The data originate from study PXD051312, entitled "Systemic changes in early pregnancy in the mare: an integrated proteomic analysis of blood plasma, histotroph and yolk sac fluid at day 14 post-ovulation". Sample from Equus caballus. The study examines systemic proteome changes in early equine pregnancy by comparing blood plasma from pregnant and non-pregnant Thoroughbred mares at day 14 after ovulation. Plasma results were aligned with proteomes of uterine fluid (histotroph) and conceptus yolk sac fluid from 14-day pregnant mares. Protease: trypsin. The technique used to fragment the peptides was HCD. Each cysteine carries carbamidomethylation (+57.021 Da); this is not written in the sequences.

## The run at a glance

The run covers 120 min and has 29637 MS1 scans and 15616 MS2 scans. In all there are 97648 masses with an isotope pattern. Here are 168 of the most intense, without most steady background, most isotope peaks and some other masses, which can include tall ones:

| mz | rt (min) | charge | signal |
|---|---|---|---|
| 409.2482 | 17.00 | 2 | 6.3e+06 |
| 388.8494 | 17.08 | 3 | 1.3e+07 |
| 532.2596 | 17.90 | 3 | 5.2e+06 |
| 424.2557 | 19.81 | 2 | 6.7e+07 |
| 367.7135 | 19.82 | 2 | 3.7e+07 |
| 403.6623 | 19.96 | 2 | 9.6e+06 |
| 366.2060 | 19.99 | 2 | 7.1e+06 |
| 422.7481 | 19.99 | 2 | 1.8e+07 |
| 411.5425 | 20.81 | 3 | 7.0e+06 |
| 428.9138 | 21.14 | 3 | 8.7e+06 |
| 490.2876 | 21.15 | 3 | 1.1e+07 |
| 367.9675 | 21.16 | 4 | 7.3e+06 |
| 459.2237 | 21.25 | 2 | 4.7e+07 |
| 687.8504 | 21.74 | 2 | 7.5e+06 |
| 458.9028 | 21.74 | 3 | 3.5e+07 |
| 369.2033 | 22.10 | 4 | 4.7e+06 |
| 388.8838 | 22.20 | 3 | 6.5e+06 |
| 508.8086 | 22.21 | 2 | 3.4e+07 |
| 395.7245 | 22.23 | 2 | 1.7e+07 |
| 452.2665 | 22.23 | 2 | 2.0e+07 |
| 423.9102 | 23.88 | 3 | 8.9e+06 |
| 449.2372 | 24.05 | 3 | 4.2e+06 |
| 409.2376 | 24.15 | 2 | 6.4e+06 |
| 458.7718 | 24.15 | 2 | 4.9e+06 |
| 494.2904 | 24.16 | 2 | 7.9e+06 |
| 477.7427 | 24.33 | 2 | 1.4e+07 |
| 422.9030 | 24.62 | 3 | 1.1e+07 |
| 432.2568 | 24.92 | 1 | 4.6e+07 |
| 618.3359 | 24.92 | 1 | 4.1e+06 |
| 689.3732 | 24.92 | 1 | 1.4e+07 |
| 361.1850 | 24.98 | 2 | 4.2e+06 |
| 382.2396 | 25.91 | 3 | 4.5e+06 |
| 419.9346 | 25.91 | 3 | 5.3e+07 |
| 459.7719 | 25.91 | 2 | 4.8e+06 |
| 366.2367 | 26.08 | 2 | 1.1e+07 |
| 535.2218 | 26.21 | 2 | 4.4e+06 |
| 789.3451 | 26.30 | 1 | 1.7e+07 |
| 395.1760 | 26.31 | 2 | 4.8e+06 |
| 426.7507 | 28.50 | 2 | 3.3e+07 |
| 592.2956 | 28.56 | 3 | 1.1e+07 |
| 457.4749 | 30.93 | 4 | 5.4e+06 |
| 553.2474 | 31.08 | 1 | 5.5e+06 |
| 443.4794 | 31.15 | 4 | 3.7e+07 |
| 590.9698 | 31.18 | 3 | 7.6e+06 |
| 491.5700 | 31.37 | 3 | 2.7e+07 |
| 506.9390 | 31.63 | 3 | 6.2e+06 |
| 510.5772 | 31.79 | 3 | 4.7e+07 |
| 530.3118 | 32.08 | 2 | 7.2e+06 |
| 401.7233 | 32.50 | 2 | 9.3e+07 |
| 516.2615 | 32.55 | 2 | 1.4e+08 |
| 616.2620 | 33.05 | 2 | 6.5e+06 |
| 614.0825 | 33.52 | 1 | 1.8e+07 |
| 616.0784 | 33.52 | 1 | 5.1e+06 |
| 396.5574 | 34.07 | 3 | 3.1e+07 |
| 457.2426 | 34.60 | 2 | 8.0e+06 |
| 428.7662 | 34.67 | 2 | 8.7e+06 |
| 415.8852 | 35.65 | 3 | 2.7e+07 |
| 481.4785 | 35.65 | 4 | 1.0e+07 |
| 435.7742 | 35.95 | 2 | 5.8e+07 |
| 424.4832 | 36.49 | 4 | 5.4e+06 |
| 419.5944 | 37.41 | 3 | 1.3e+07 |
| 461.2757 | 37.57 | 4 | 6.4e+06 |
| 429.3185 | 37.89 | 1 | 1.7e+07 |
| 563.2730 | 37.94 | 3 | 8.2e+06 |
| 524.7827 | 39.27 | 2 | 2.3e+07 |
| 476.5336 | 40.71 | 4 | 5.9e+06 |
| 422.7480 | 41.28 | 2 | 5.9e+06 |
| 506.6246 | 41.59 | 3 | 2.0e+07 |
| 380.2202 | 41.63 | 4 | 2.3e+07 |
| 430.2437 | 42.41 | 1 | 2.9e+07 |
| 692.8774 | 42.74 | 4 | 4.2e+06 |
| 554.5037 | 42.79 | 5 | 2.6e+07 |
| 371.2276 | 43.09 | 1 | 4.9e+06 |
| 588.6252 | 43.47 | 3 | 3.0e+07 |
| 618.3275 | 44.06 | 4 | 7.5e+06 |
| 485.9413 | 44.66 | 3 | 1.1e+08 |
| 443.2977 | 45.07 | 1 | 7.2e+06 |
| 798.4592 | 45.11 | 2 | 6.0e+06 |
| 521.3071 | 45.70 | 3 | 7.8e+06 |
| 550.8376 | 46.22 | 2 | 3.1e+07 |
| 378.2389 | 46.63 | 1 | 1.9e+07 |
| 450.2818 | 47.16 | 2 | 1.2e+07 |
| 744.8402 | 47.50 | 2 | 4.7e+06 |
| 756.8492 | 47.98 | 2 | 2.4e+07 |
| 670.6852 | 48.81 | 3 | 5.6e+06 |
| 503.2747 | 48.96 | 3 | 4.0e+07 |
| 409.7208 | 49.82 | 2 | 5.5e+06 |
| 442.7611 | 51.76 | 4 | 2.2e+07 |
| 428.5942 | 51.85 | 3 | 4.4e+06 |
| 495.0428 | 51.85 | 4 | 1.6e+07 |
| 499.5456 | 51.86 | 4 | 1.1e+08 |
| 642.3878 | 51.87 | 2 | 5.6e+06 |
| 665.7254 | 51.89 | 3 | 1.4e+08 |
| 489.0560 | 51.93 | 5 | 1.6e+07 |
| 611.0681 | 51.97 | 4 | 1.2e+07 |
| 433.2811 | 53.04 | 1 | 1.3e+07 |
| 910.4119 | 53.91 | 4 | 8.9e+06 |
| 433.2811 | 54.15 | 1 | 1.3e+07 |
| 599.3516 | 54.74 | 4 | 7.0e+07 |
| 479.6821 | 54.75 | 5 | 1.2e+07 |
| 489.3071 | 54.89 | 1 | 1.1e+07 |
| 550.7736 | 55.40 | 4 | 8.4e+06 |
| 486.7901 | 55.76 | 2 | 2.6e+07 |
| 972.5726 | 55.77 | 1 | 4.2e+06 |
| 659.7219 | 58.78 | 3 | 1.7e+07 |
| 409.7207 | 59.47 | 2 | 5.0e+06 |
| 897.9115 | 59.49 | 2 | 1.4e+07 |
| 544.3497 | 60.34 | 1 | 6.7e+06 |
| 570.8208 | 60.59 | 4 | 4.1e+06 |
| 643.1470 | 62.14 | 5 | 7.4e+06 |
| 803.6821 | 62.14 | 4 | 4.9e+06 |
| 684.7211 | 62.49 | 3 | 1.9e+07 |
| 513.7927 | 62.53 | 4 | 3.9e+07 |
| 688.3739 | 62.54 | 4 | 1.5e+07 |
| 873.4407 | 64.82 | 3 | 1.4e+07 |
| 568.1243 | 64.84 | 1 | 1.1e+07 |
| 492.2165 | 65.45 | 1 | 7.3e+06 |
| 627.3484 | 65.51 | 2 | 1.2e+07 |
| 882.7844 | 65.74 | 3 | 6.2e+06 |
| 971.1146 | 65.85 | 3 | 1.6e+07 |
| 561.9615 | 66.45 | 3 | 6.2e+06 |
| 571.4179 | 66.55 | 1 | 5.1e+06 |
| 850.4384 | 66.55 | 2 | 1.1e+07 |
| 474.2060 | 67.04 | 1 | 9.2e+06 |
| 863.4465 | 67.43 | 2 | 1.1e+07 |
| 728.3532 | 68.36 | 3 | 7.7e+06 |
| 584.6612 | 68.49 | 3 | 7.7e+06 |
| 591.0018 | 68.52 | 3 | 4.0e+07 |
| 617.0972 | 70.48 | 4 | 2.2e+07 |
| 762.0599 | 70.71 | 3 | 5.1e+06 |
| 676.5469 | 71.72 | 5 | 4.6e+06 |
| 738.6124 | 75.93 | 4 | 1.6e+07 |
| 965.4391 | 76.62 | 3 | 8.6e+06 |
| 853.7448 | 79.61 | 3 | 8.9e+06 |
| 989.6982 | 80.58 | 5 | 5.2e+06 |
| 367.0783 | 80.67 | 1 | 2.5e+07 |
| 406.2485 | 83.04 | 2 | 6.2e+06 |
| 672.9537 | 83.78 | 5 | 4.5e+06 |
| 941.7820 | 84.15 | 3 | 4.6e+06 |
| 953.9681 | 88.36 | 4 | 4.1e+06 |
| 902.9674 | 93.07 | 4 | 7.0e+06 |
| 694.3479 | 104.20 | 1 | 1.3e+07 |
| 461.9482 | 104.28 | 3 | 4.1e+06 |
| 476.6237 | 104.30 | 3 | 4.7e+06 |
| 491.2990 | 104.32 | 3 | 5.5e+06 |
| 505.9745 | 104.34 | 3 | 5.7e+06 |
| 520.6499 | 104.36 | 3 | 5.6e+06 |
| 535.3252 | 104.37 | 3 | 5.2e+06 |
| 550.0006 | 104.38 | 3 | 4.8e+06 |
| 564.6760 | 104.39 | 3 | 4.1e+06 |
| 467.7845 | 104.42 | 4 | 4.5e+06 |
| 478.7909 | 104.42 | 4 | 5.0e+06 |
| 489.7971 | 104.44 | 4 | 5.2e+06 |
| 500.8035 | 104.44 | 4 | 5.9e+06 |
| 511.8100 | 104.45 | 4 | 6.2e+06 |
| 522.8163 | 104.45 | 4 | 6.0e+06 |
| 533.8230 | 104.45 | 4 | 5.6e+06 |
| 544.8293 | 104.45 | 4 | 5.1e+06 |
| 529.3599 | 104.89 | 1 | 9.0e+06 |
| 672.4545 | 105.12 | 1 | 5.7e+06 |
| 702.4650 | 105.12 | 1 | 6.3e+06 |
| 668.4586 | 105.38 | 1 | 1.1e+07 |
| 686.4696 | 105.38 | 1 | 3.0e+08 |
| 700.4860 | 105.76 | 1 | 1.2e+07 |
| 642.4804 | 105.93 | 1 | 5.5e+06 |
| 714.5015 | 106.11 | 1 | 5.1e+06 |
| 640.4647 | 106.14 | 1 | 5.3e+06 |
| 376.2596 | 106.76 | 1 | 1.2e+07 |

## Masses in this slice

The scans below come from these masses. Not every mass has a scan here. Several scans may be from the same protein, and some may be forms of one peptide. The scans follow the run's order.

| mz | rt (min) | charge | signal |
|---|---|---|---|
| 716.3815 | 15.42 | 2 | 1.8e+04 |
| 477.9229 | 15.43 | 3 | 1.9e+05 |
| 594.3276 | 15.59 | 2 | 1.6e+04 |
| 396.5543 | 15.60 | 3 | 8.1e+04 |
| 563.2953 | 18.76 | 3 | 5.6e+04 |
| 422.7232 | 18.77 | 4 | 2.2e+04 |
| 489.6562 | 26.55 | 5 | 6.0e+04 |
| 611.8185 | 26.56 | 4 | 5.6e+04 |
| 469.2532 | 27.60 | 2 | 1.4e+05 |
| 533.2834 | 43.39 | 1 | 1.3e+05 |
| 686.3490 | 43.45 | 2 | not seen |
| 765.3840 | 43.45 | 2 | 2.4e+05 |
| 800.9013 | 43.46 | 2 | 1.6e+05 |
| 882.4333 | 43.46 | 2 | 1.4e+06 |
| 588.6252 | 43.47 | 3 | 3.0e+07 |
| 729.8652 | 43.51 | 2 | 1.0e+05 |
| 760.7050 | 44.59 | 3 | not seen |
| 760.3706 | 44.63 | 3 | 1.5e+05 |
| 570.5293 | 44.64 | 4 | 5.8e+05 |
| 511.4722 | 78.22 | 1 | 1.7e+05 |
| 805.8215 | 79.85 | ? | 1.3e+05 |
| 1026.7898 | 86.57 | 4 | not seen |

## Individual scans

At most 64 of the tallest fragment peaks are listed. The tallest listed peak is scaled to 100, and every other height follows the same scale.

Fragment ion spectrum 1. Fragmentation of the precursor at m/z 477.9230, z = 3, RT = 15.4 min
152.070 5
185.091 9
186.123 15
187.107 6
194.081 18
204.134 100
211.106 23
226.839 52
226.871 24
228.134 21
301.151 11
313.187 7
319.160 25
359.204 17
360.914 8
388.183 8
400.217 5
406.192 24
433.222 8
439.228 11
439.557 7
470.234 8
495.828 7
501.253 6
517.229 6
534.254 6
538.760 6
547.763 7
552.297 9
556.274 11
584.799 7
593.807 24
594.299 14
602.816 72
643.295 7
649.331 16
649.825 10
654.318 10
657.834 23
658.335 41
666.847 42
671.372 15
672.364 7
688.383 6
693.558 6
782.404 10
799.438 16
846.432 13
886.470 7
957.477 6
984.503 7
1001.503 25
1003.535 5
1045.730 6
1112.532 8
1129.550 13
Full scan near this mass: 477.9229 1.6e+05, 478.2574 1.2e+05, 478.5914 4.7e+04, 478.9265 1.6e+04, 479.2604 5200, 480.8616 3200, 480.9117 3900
Peaks accounted for: PS internal = 185.091, y2-H2O = 186.123, y2-NH3 = 187.107, y2 = 204.134, b2-NH3 = 211.106, b2 = 228.134, y3-H2O = 301.151, PSK internal = 313.187, y3 = 319.160, TTR internal = 359.204, y4-H2O = 388.183, y4 = 406.192, y5-NH3 = 517.229, y5 = 534.254, y10 2+ = 552.297, y11-H2O 2+ = 593.807, y11-NH3 2+ = 594.299, y11 2+ = 602.816, y12-H2O 2+ = 657.834, y12-NH3 2+ = 658.335, y12 2+ = 666.847, y8 = 846.432
First choice: VQTTRPSKQSN(deam)GK
Match probability: 0.99
From: Immmunoglobulin lambda light chain variable region (IGL, A0A0A1E933)

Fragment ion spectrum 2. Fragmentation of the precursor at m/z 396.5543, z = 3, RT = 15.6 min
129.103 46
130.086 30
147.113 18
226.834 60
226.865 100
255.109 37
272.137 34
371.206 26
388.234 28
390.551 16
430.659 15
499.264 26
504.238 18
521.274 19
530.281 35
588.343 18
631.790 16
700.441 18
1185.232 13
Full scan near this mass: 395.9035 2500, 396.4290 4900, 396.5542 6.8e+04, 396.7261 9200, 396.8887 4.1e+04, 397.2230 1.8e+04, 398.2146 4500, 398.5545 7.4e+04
Peaks accounted for: y1-H2O = 129.103, y1-NH3 = 130.086, y1 = 147.113, b2-NH3 = 255.109, b2 = 272.137, b3 = 371.206, precursor-H2O 3+ = 390.551, b4 = 499.264, b9 2+ = 521.274, y5 = 588.343
First choice: DRVQTTRPSK
Match probability: 0.99
From: Immmunoglobulin lambda light chain variable region (IGL, A0A0A1E933)

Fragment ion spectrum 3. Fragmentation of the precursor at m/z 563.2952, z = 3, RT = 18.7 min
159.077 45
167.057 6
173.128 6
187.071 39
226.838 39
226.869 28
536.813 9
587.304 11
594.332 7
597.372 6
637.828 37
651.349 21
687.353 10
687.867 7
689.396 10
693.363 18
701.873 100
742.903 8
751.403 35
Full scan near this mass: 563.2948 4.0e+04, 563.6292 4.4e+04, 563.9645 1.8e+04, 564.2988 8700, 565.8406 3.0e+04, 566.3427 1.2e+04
Peaks accounted for: a2 = 159.077, b2 = 187.071, y9 2+ = 536.813, y10 2+ = 594.332, y11 2+ = 651.349, y6 = 689.396, y12-NH3 2+ = 693.363, y12 2+ = 701.873, y13-NH3 2+ = 742.903, y13 2+ = 751.403
First choice: DAVTNDRVQTTRPSK
Match probability: 0.90
From: Immmunoglobulin lambda light chain variable region (IGL, A0A0A1E933)

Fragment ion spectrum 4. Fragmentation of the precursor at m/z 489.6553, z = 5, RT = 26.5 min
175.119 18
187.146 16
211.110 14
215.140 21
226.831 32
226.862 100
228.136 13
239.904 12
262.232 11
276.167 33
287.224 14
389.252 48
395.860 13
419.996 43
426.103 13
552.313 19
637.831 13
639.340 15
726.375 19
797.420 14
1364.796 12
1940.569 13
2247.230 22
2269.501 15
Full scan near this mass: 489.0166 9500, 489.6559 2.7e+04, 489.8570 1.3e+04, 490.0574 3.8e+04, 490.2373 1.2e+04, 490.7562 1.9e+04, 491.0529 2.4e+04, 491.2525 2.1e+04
Peaks accounted for: y1 = 175.119, b2-NH3 = 211.110, b2 = 228.136, y2 = 276.167, y3 = 389.252, y4 = 552.313, y5 = 639.340, y6 = 726.375, y7 = 797.420
First choice: VQTTRPSKQSN(deam)GKYAASSYLTR
Match probability: 0.85
Runners-up: other 0.15
From: Immmunoglobulin lambda light chain variable region (IGL, A0A0A1E933)

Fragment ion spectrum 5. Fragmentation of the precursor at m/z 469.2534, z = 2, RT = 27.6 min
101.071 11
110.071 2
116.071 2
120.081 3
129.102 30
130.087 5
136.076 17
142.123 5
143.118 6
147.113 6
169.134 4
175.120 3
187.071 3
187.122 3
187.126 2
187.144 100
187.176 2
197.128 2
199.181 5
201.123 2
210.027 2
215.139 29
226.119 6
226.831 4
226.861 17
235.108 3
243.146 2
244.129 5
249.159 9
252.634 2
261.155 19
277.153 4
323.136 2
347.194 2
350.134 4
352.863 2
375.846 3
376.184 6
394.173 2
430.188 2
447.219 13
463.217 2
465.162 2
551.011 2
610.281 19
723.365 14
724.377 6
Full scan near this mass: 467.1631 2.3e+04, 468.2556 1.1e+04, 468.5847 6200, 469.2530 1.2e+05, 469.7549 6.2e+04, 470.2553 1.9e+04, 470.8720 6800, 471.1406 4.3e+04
Peaks accounted for: y1-H2O = 129.102, y1-NH3 = 130.087, imm Y = 136.076, y1 = 147.113, AN(deam) internal = 187.071, a2 = 187.144, b2-H2O = 197.128, b2 = 215.139, YA internal = 235.108, y2-H2O = 243.146, y2-NH3 = 244.129, IY-CO internal = 249.159, y2 = 261.155, IY internal = 277.153, YAN(deam) internal = 350.134, y3 = 376.184, y4-NH3 = 430.188, y4 = 447.219, IYAN(deam) internal = 463.217, y5 = 610.281, y6 = 723.365
First choice: TLIYAN(deam)NK
Match probability: 0.98
From: Immmunoglobulin lambda light chain variable region (IGL, A0A0A1E933)

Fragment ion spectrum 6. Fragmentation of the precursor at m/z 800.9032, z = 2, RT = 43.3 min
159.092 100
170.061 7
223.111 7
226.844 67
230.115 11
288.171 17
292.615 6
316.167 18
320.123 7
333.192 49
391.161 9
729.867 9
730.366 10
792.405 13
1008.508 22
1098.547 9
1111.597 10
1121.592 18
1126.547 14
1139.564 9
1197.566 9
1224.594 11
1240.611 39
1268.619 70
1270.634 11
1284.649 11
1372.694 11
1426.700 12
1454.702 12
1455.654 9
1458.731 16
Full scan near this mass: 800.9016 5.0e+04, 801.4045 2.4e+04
Peaks accounted for: imm W = 159.092, b3 = 230.115, y2-NH3 = 316.167, y2 = 333.192, y12 2+ = 729.867, y12 2+ isotope = 730.366, y8 = 1008.508, y9 = 1121.592, b11 = 1139.564, a12 = 1240.611, b12 = 1268.619, y10 = 1284.649, a13 = 1426.700, b13 = 1454.702, y12 = 1458.731
First choice: AASSYLTRTSTEWK
Match probability: 0.99
From: Immmunoglobulin lambda light chain variable region (IGL, A0A0A1E933)

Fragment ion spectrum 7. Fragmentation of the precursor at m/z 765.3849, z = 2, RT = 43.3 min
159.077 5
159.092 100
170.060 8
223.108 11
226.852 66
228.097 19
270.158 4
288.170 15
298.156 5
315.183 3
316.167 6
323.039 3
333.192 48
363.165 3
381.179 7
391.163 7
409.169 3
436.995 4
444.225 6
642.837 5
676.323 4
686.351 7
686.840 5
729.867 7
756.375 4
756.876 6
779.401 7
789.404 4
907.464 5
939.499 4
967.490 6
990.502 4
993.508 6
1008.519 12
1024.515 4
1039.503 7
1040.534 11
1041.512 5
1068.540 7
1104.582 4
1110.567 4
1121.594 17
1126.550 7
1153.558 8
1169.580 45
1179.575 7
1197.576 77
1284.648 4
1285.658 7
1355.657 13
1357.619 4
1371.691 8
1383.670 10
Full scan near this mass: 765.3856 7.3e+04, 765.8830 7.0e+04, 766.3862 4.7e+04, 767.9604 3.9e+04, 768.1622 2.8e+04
Relative to scan 6, the neutral mass is about 71.04 Da lighter. The two peak together, so the shorter may have broken off the longer in the ion source. The peaks in common include that scan's y2, y8, y9, y10 and y12 2+. Shifted by that mass: that scan's b3 to 159.077 (b2 here), b11 to 1068.540 (b10 here), b12 to 1197.576 (b11 here), b13 to 1383.670 (b12 here).
Peaks accounted for: b2 = 159.077, imm W = 159.092, b3-H2O = 228.097, y2-H2O = 315.183, y2-NH3 = 316.167, y2 = 333.192, a4 = 381.179, b4-H2O = 391.163, b4 = 409.169, y3-H2O = 444.225, y10 2+ = 642.837, y11 2+ = 686.351, y12 2+ = 729.867, precursor-H2O 2+ = 756.375, precursor-NH3 2+ = 756.876, b7 = 779.401, y7 = 907.464, b9 = 967.490, y8-H2O = 990.502, y8 = 1008.519, a10 = 1040.534, b10 = 1068.540, y9-NH3 = 1104.582, y9 = 1121.594, a11 = 1169.580, b11-H2O = 1179.575, b11 = 1197.576, y10 = 1284.648, a12 = 1355.657, y11 = 1371.691, b12 = 1383.670
First choice: ASSYLTRTSTEWK
Match probability: 0.99
From: Immmunoglobulin lambda light chain variable region (IGL, A0A0A1E933)

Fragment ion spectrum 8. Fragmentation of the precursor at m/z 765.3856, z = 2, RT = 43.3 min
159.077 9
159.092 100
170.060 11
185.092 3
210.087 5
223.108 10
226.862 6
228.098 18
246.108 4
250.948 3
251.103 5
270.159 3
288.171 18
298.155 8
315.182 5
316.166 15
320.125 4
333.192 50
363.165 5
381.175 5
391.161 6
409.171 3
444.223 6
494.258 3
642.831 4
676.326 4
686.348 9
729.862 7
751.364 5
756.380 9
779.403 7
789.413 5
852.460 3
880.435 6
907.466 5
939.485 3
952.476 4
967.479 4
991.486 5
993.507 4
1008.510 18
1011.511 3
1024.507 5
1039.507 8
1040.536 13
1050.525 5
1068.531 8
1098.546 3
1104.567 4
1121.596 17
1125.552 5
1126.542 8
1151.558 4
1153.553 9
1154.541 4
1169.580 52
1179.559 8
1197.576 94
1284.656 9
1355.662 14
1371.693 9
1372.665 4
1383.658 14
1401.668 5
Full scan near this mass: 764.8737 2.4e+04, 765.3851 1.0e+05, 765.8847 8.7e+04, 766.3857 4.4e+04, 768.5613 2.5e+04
Same precursor as scan 7 and at about the same time. The peaks in common include scan 7's y7, y8, y9, y10, y10 2+, y11, y11 2+ and y12 2+.
Peaks accounted for: b2 = 159.077, imm W = 159.092, SY-CO internal = 223.108, b3-H2O = 228.098, b3 = 246.108, SY internal = 251.103, y2-H2O = 315.182, y2-NH3 = 316.166, y2 = 333.192, a4 = 381.175, b4-H2O = 391.161, b4 = 409.171, y3-H2O = 444.223, y10 2+ = 642.831, y11 2+ = 686.348, y12 2+ = 729.862, y6 = 751.364, precursor-H2O 2+ = 756.380, b7 = 779.403, y7 = 907.466, a9 = 939.485, b9 = 967.479, y8-NH3 = 991.486, y8 = 1008.510, a10 = 1040.536, b10-H2O = 1050.525, b10 = 1068.531, y9-NH3 = 1104.567, y9 = 1121.596, a11 = 1169.580, b11-H2O = 1179.559, b11 = 1197.576, y10 = 1284.656, a12 = 1355.662, y11 = 1371.693, b12 = 1383.658
First choice: ASSYLTRTSTEWK
Match probability: 0.99
From: Immmunoglobulin lambda light chain variable region (IGL, A0A0A1E933)

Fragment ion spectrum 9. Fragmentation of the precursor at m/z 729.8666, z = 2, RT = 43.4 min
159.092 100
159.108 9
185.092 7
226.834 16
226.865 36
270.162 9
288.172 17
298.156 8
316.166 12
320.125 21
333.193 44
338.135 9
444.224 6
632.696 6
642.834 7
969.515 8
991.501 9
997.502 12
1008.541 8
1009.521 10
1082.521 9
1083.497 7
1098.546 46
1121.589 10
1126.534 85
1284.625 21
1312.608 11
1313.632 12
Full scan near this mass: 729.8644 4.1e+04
Compared with scan 7, this peptide measures about 71.04 Da lighter. The peaks in common include that scan's y2, y9 and y10 2+. Shifted by that mass: that scan's b4 to 338.135 (b3 here), b10 to 997.502 (b9 here), b11 to 1126.534 (b10 here), b12 to 1312.608 (b11 here).
Peaks accounted for: imm W = 159.092, y2-NH3 = 316.166, b3-H2O = 320.125, y2 = 333.193, b3 = 338.135, y3-H2O = 444.224, y10 2+ = 642.834, y8-NH3 = 991.501, b9 = 997.502, a10 = 1098.546, y9 = 1121.589, b10 = 1126.534, a11 = 1284.625, b11 = 1312.608
First choice: SSYLTRTSTEWK
Match probability: 0.85
Runners-up: other 0.15
From: Immmunoglobulin lambda light chain variable region (IGL, A0A0A1E933)

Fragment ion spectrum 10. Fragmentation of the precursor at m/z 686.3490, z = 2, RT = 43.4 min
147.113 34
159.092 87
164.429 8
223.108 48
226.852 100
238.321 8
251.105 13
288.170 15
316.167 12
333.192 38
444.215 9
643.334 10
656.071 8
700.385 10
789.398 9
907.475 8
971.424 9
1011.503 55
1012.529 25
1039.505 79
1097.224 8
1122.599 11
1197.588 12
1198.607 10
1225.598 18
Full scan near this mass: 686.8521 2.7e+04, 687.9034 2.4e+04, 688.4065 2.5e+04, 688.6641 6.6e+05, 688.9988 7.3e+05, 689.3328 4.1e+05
Relative to scan 9, this peptide measures about 87.04 Da lighter. The peaks in common include scan 9's y2. Shifted by that mass: scan 9's b3 to 251.105 (b2 here), b10 to 1039.505 (b9 here), b11 to 1225.598 (b10 here).
Peaks accounted for: y1 = 147.113, imm W = 159.092, a2 = 223.108, b2 = 251.105, y2-NH3 = 316.167, y2 = 333.192, y3-H2O = 444.215, y7 = 907.475, b9 = 1039.505, a10 = 1197.588, b10 = 1225.598
First choice: SYLTRTSTEWK
Match probability: 0.80
Runners-up: other 0.20
From: Immmunoglobulin lambda light chain variable region (IGL, A0A0A1E933), if the peptide is right

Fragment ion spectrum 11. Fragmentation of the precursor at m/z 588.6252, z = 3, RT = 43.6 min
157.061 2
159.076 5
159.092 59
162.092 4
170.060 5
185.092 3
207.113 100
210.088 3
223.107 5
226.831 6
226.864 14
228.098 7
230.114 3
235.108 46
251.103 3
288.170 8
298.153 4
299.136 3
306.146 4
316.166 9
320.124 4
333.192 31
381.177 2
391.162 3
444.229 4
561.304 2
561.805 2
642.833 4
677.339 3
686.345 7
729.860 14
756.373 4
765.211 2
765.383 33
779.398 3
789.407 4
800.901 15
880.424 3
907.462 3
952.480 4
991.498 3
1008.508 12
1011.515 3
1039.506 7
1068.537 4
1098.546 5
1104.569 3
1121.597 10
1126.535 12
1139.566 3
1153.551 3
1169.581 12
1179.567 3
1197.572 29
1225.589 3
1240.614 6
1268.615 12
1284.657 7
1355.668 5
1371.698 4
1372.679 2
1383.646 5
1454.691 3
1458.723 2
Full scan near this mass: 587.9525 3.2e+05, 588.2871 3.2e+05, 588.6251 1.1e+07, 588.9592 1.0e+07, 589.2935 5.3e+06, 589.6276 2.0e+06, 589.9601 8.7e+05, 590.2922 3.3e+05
Against scan 6, the neutral mass is about 163.06 Da heavier. The two peak together, so the shorter may have broken off the longer in the ion source. Recurring here: scan 6's y2, y8, y9, y10, y12 and y12 2+.
Peaks accounted for: AS internal = 159.076, imm W = 159.092, a2 = 207.113, y3-NH3 2+ = 223.107, AAS internal = 230.114, b2 = 235.108, SY internal = 251.103, b3 = 306.146, y2-NH3 = 316.166, y2 = 333.192, y3-H2O = 444.229, y9 2+ = 561.304, y9 2+ isotope = 561.805, y10 2+ = 642.833, y11-H2O 2+ = 677.339, y11 2+ = 686.345, y12 2+ = 729.860, y13-H2O 2+ = 756.373, y13 2+ = 765.383, y14 2+ = 800.901, y7 = 907.462, y8 = 1008.508, y9-NH3 = 1104.569, y9 = 1121.597, y10 = 1284.657, y11 = 1371.698, y12 = 1458.723
First choice: YAASSYLTRTSTEWK
Match probability: 0.99
From: Immmunoglobulin lambda light chain variable region (IGL, A0A0A1E933)

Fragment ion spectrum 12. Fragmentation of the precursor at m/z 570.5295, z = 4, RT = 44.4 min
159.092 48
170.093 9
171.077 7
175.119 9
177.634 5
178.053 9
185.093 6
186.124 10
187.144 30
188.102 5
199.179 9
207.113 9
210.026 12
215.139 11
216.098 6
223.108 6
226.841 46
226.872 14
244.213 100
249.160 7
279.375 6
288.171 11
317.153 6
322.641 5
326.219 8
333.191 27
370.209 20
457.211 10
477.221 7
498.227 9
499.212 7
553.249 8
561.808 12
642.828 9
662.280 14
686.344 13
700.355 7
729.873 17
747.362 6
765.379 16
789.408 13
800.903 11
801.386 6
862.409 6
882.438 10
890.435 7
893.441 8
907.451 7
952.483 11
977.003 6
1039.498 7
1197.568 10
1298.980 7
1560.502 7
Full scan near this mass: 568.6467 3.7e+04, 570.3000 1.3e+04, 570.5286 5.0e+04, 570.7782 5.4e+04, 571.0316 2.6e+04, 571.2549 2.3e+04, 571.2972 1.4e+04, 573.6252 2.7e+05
Compared with scan 11, this peptide measures about 515.24 Da heavier. Shared peaks include that scan's y2, y7, y10 2+, y11 2+, y12 2+, y13 2+ and y14 2+.
Peaks accounted for: imm W = 159.092, a2 = 188.102, b2 = 216.098, y3-NH3 2+ = 223.108, y5-NH3 2+ = 317.153, y2 = 333.191, b10 2+ = 498.227, b5-NH3 = 499.212, y10 2+ = 642.828, b6-NH3 = 662.280, y11 2+ = 686.344, y12 2+ = 729.873, y13 2+ = 765.379, y14 2+ = 800.903, y15 2+ = 882.438, y7-NH3 = 890.435, y7 = 907.451
First choice: QSN(deam)GKYAASSYLTRTSTEWK
Match probability: 0.90
From: Immmunoglobulin lambda light chain variable region (IGL, A0A0A1E933)

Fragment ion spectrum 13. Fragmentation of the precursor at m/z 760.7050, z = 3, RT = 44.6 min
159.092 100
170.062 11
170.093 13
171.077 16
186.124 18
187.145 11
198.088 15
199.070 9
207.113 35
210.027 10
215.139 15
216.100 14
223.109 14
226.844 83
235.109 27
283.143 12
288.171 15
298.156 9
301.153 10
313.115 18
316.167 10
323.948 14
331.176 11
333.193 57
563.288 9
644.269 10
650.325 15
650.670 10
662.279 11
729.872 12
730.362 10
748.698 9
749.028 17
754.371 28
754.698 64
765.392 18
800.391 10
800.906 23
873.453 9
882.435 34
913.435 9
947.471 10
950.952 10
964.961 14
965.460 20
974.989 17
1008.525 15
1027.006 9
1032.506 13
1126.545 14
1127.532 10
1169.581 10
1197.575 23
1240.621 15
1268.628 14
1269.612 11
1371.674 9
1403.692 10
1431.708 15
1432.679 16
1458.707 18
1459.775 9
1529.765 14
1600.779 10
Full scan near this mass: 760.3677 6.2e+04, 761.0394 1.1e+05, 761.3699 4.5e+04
Peaks accounted for: imm W = 159.092, GK internal = 186.124, LT-CO internal = 187.145, b2-H2O = 198.088, b2-NH3 = 199.070, YA-CO internal = 207.113, LT internal = 215.139, b2 = 216.100, y3-NH3 2+ = 223.109, YA internal = 235.109, N(deam)GK internal = 301.153, b3-H2O = 313.115, y2-NH3 = 316.167, y2 = 333.193, y4 = 563.288, y5 = 650.325, b6-NH3 = 662.279, y12 2+ = 729.872, precursor-H2O 3+ = 754.371, precursor-NH3 3+ = 754.698, y13 2+ = 765.392, y14 2+ = 800.906, y15 2+ = 882.435, b18-H2O 2+ = 964.961, b18-NH3 2+ = 965.460, y17 2+ = 974.989, y8 = 1008.525, y18 2+ = 1032.506, y11 = 1371.674, y12 = 1458.707, y13 = 1529.765, y14 = 1600.779
First choice: QSN(deam)GKYAASSYLTRTSTEWK at M+1
Match probability: 0.90
From: Immmunoglobulin lambda light chain variable region (IGL, A0A0A1E933)

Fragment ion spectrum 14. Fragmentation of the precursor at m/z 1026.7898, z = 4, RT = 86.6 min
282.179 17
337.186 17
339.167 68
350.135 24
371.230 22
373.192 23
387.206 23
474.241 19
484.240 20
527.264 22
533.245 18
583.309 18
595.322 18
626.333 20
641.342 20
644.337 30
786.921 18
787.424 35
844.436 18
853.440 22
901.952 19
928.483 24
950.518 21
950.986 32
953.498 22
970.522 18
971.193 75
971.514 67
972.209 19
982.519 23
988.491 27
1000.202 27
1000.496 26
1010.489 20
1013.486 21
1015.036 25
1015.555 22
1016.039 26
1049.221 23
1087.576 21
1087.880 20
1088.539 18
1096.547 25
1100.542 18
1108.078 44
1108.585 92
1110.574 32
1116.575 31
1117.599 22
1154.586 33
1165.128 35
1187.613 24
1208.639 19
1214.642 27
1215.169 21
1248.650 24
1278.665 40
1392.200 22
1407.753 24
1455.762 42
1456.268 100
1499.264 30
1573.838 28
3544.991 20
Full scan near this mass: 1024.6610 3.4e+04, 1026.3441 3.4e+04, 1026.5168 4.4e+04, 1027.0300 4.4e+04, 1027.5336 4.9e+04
Peaks accounted for: b4 = 371.230, b6-H2O = 626.333, b6 = 644.337, y14 2+ = 786.921, y14 2+ isotope = 787.424, y15 2+ = 844.436, y17 2+ = 950.986, y18 2+ = 1015.036, b10-H2O = 1088.539, y19 2+ = 1108.078, y19 2+ isotope = 1108.585, b22 2+ = 1208.639, y22 2+ = 1278.665, y26 2+ = 1455.762, y26 2+ isotope = 1456.268, y27 2+ = 1499.264
First choice: ATVVCLISDFSPSGLEVIWKVNDAVTNDRVQTTRPSK at M+1
Match probability: 0.90
From: Immmunoglobulin lambda light chain variable region (IGL, A0A0A1E933)

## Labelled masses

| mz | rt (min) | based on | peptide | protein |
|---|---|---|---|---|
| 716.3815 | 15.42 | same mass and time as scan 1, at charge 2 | VQTTRPSKQSN(deam)GK | IGL |
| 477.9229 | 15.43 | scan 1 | VQTTRPSKQSN(deam)GK | IGL |
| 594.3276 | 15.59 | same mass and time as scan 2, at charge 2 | DRVQTTRPSK | IGL |
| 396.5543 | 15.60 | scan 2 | DRVQTTRPSK | IGL |
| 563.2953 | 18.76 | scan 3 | DAVTNDRVQTTRPSK | IGL |
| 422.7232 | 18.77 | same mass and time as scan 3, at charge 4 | DAVTNDRVQTTRPSK | IGL |
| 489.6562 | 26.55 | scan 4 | VQTTRPSKQSN(deam)GKYAASSYLTR | IGL |
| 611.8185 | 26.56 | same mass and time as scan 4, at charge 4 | VQTTRPSKQSN(deam)GKYAASSYLTR | IGL |
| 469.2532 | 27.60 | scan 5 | TLIYAN(deam)NK | IGL |
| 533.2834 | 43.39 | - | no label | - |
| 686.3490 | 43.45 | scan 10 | SYLTRTSTEWK (uncertain) | IGL, if the peptide is right |
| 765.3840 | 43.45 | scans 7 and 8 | ASSYLTRTSTEWK | IGL |
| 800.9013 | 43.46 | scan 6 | AASSYLTRTSTEWK | IGL |
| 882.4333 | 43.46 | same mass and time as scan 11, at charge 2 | YAASSYLTRTSTEWK | IGL |
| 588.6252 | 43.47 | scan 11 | YAASSYLTRTSTEWK | IGL |
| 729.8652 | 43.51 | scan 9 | SSYLTRTSTEWK | IGL |
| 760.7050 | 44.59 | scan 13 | QSN(deam)GKYAASSYLTRTSTEWK at M+1 | IGL |
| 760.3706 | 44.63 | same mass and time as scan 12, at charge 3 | QSN(deam)GKYAASSYLTRTSTEWK | IGL |
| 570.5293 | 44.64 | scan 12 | QSN(deam)GKYAASSYLTRTSTEWK | IGL |
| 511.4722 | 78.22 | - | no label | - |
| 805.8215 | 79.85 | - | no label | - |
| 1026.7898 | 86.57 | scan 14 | ATVVCLISDFSPSGLEVIWKVNDAVTNDRVQTTRPSK at M+1 | IGL |

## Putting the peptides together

- Scans 1, 2, 3, 4, 5, 6, 7, 8, 9, 11, 12, 13 and 14: 11 peptides of Immmunoglobulin lambda light chain variable region (IGL, A0A0A1E933). These scans cover residues 64-71 and 152-208 of its 223 residues. Scan 10 may belong here too.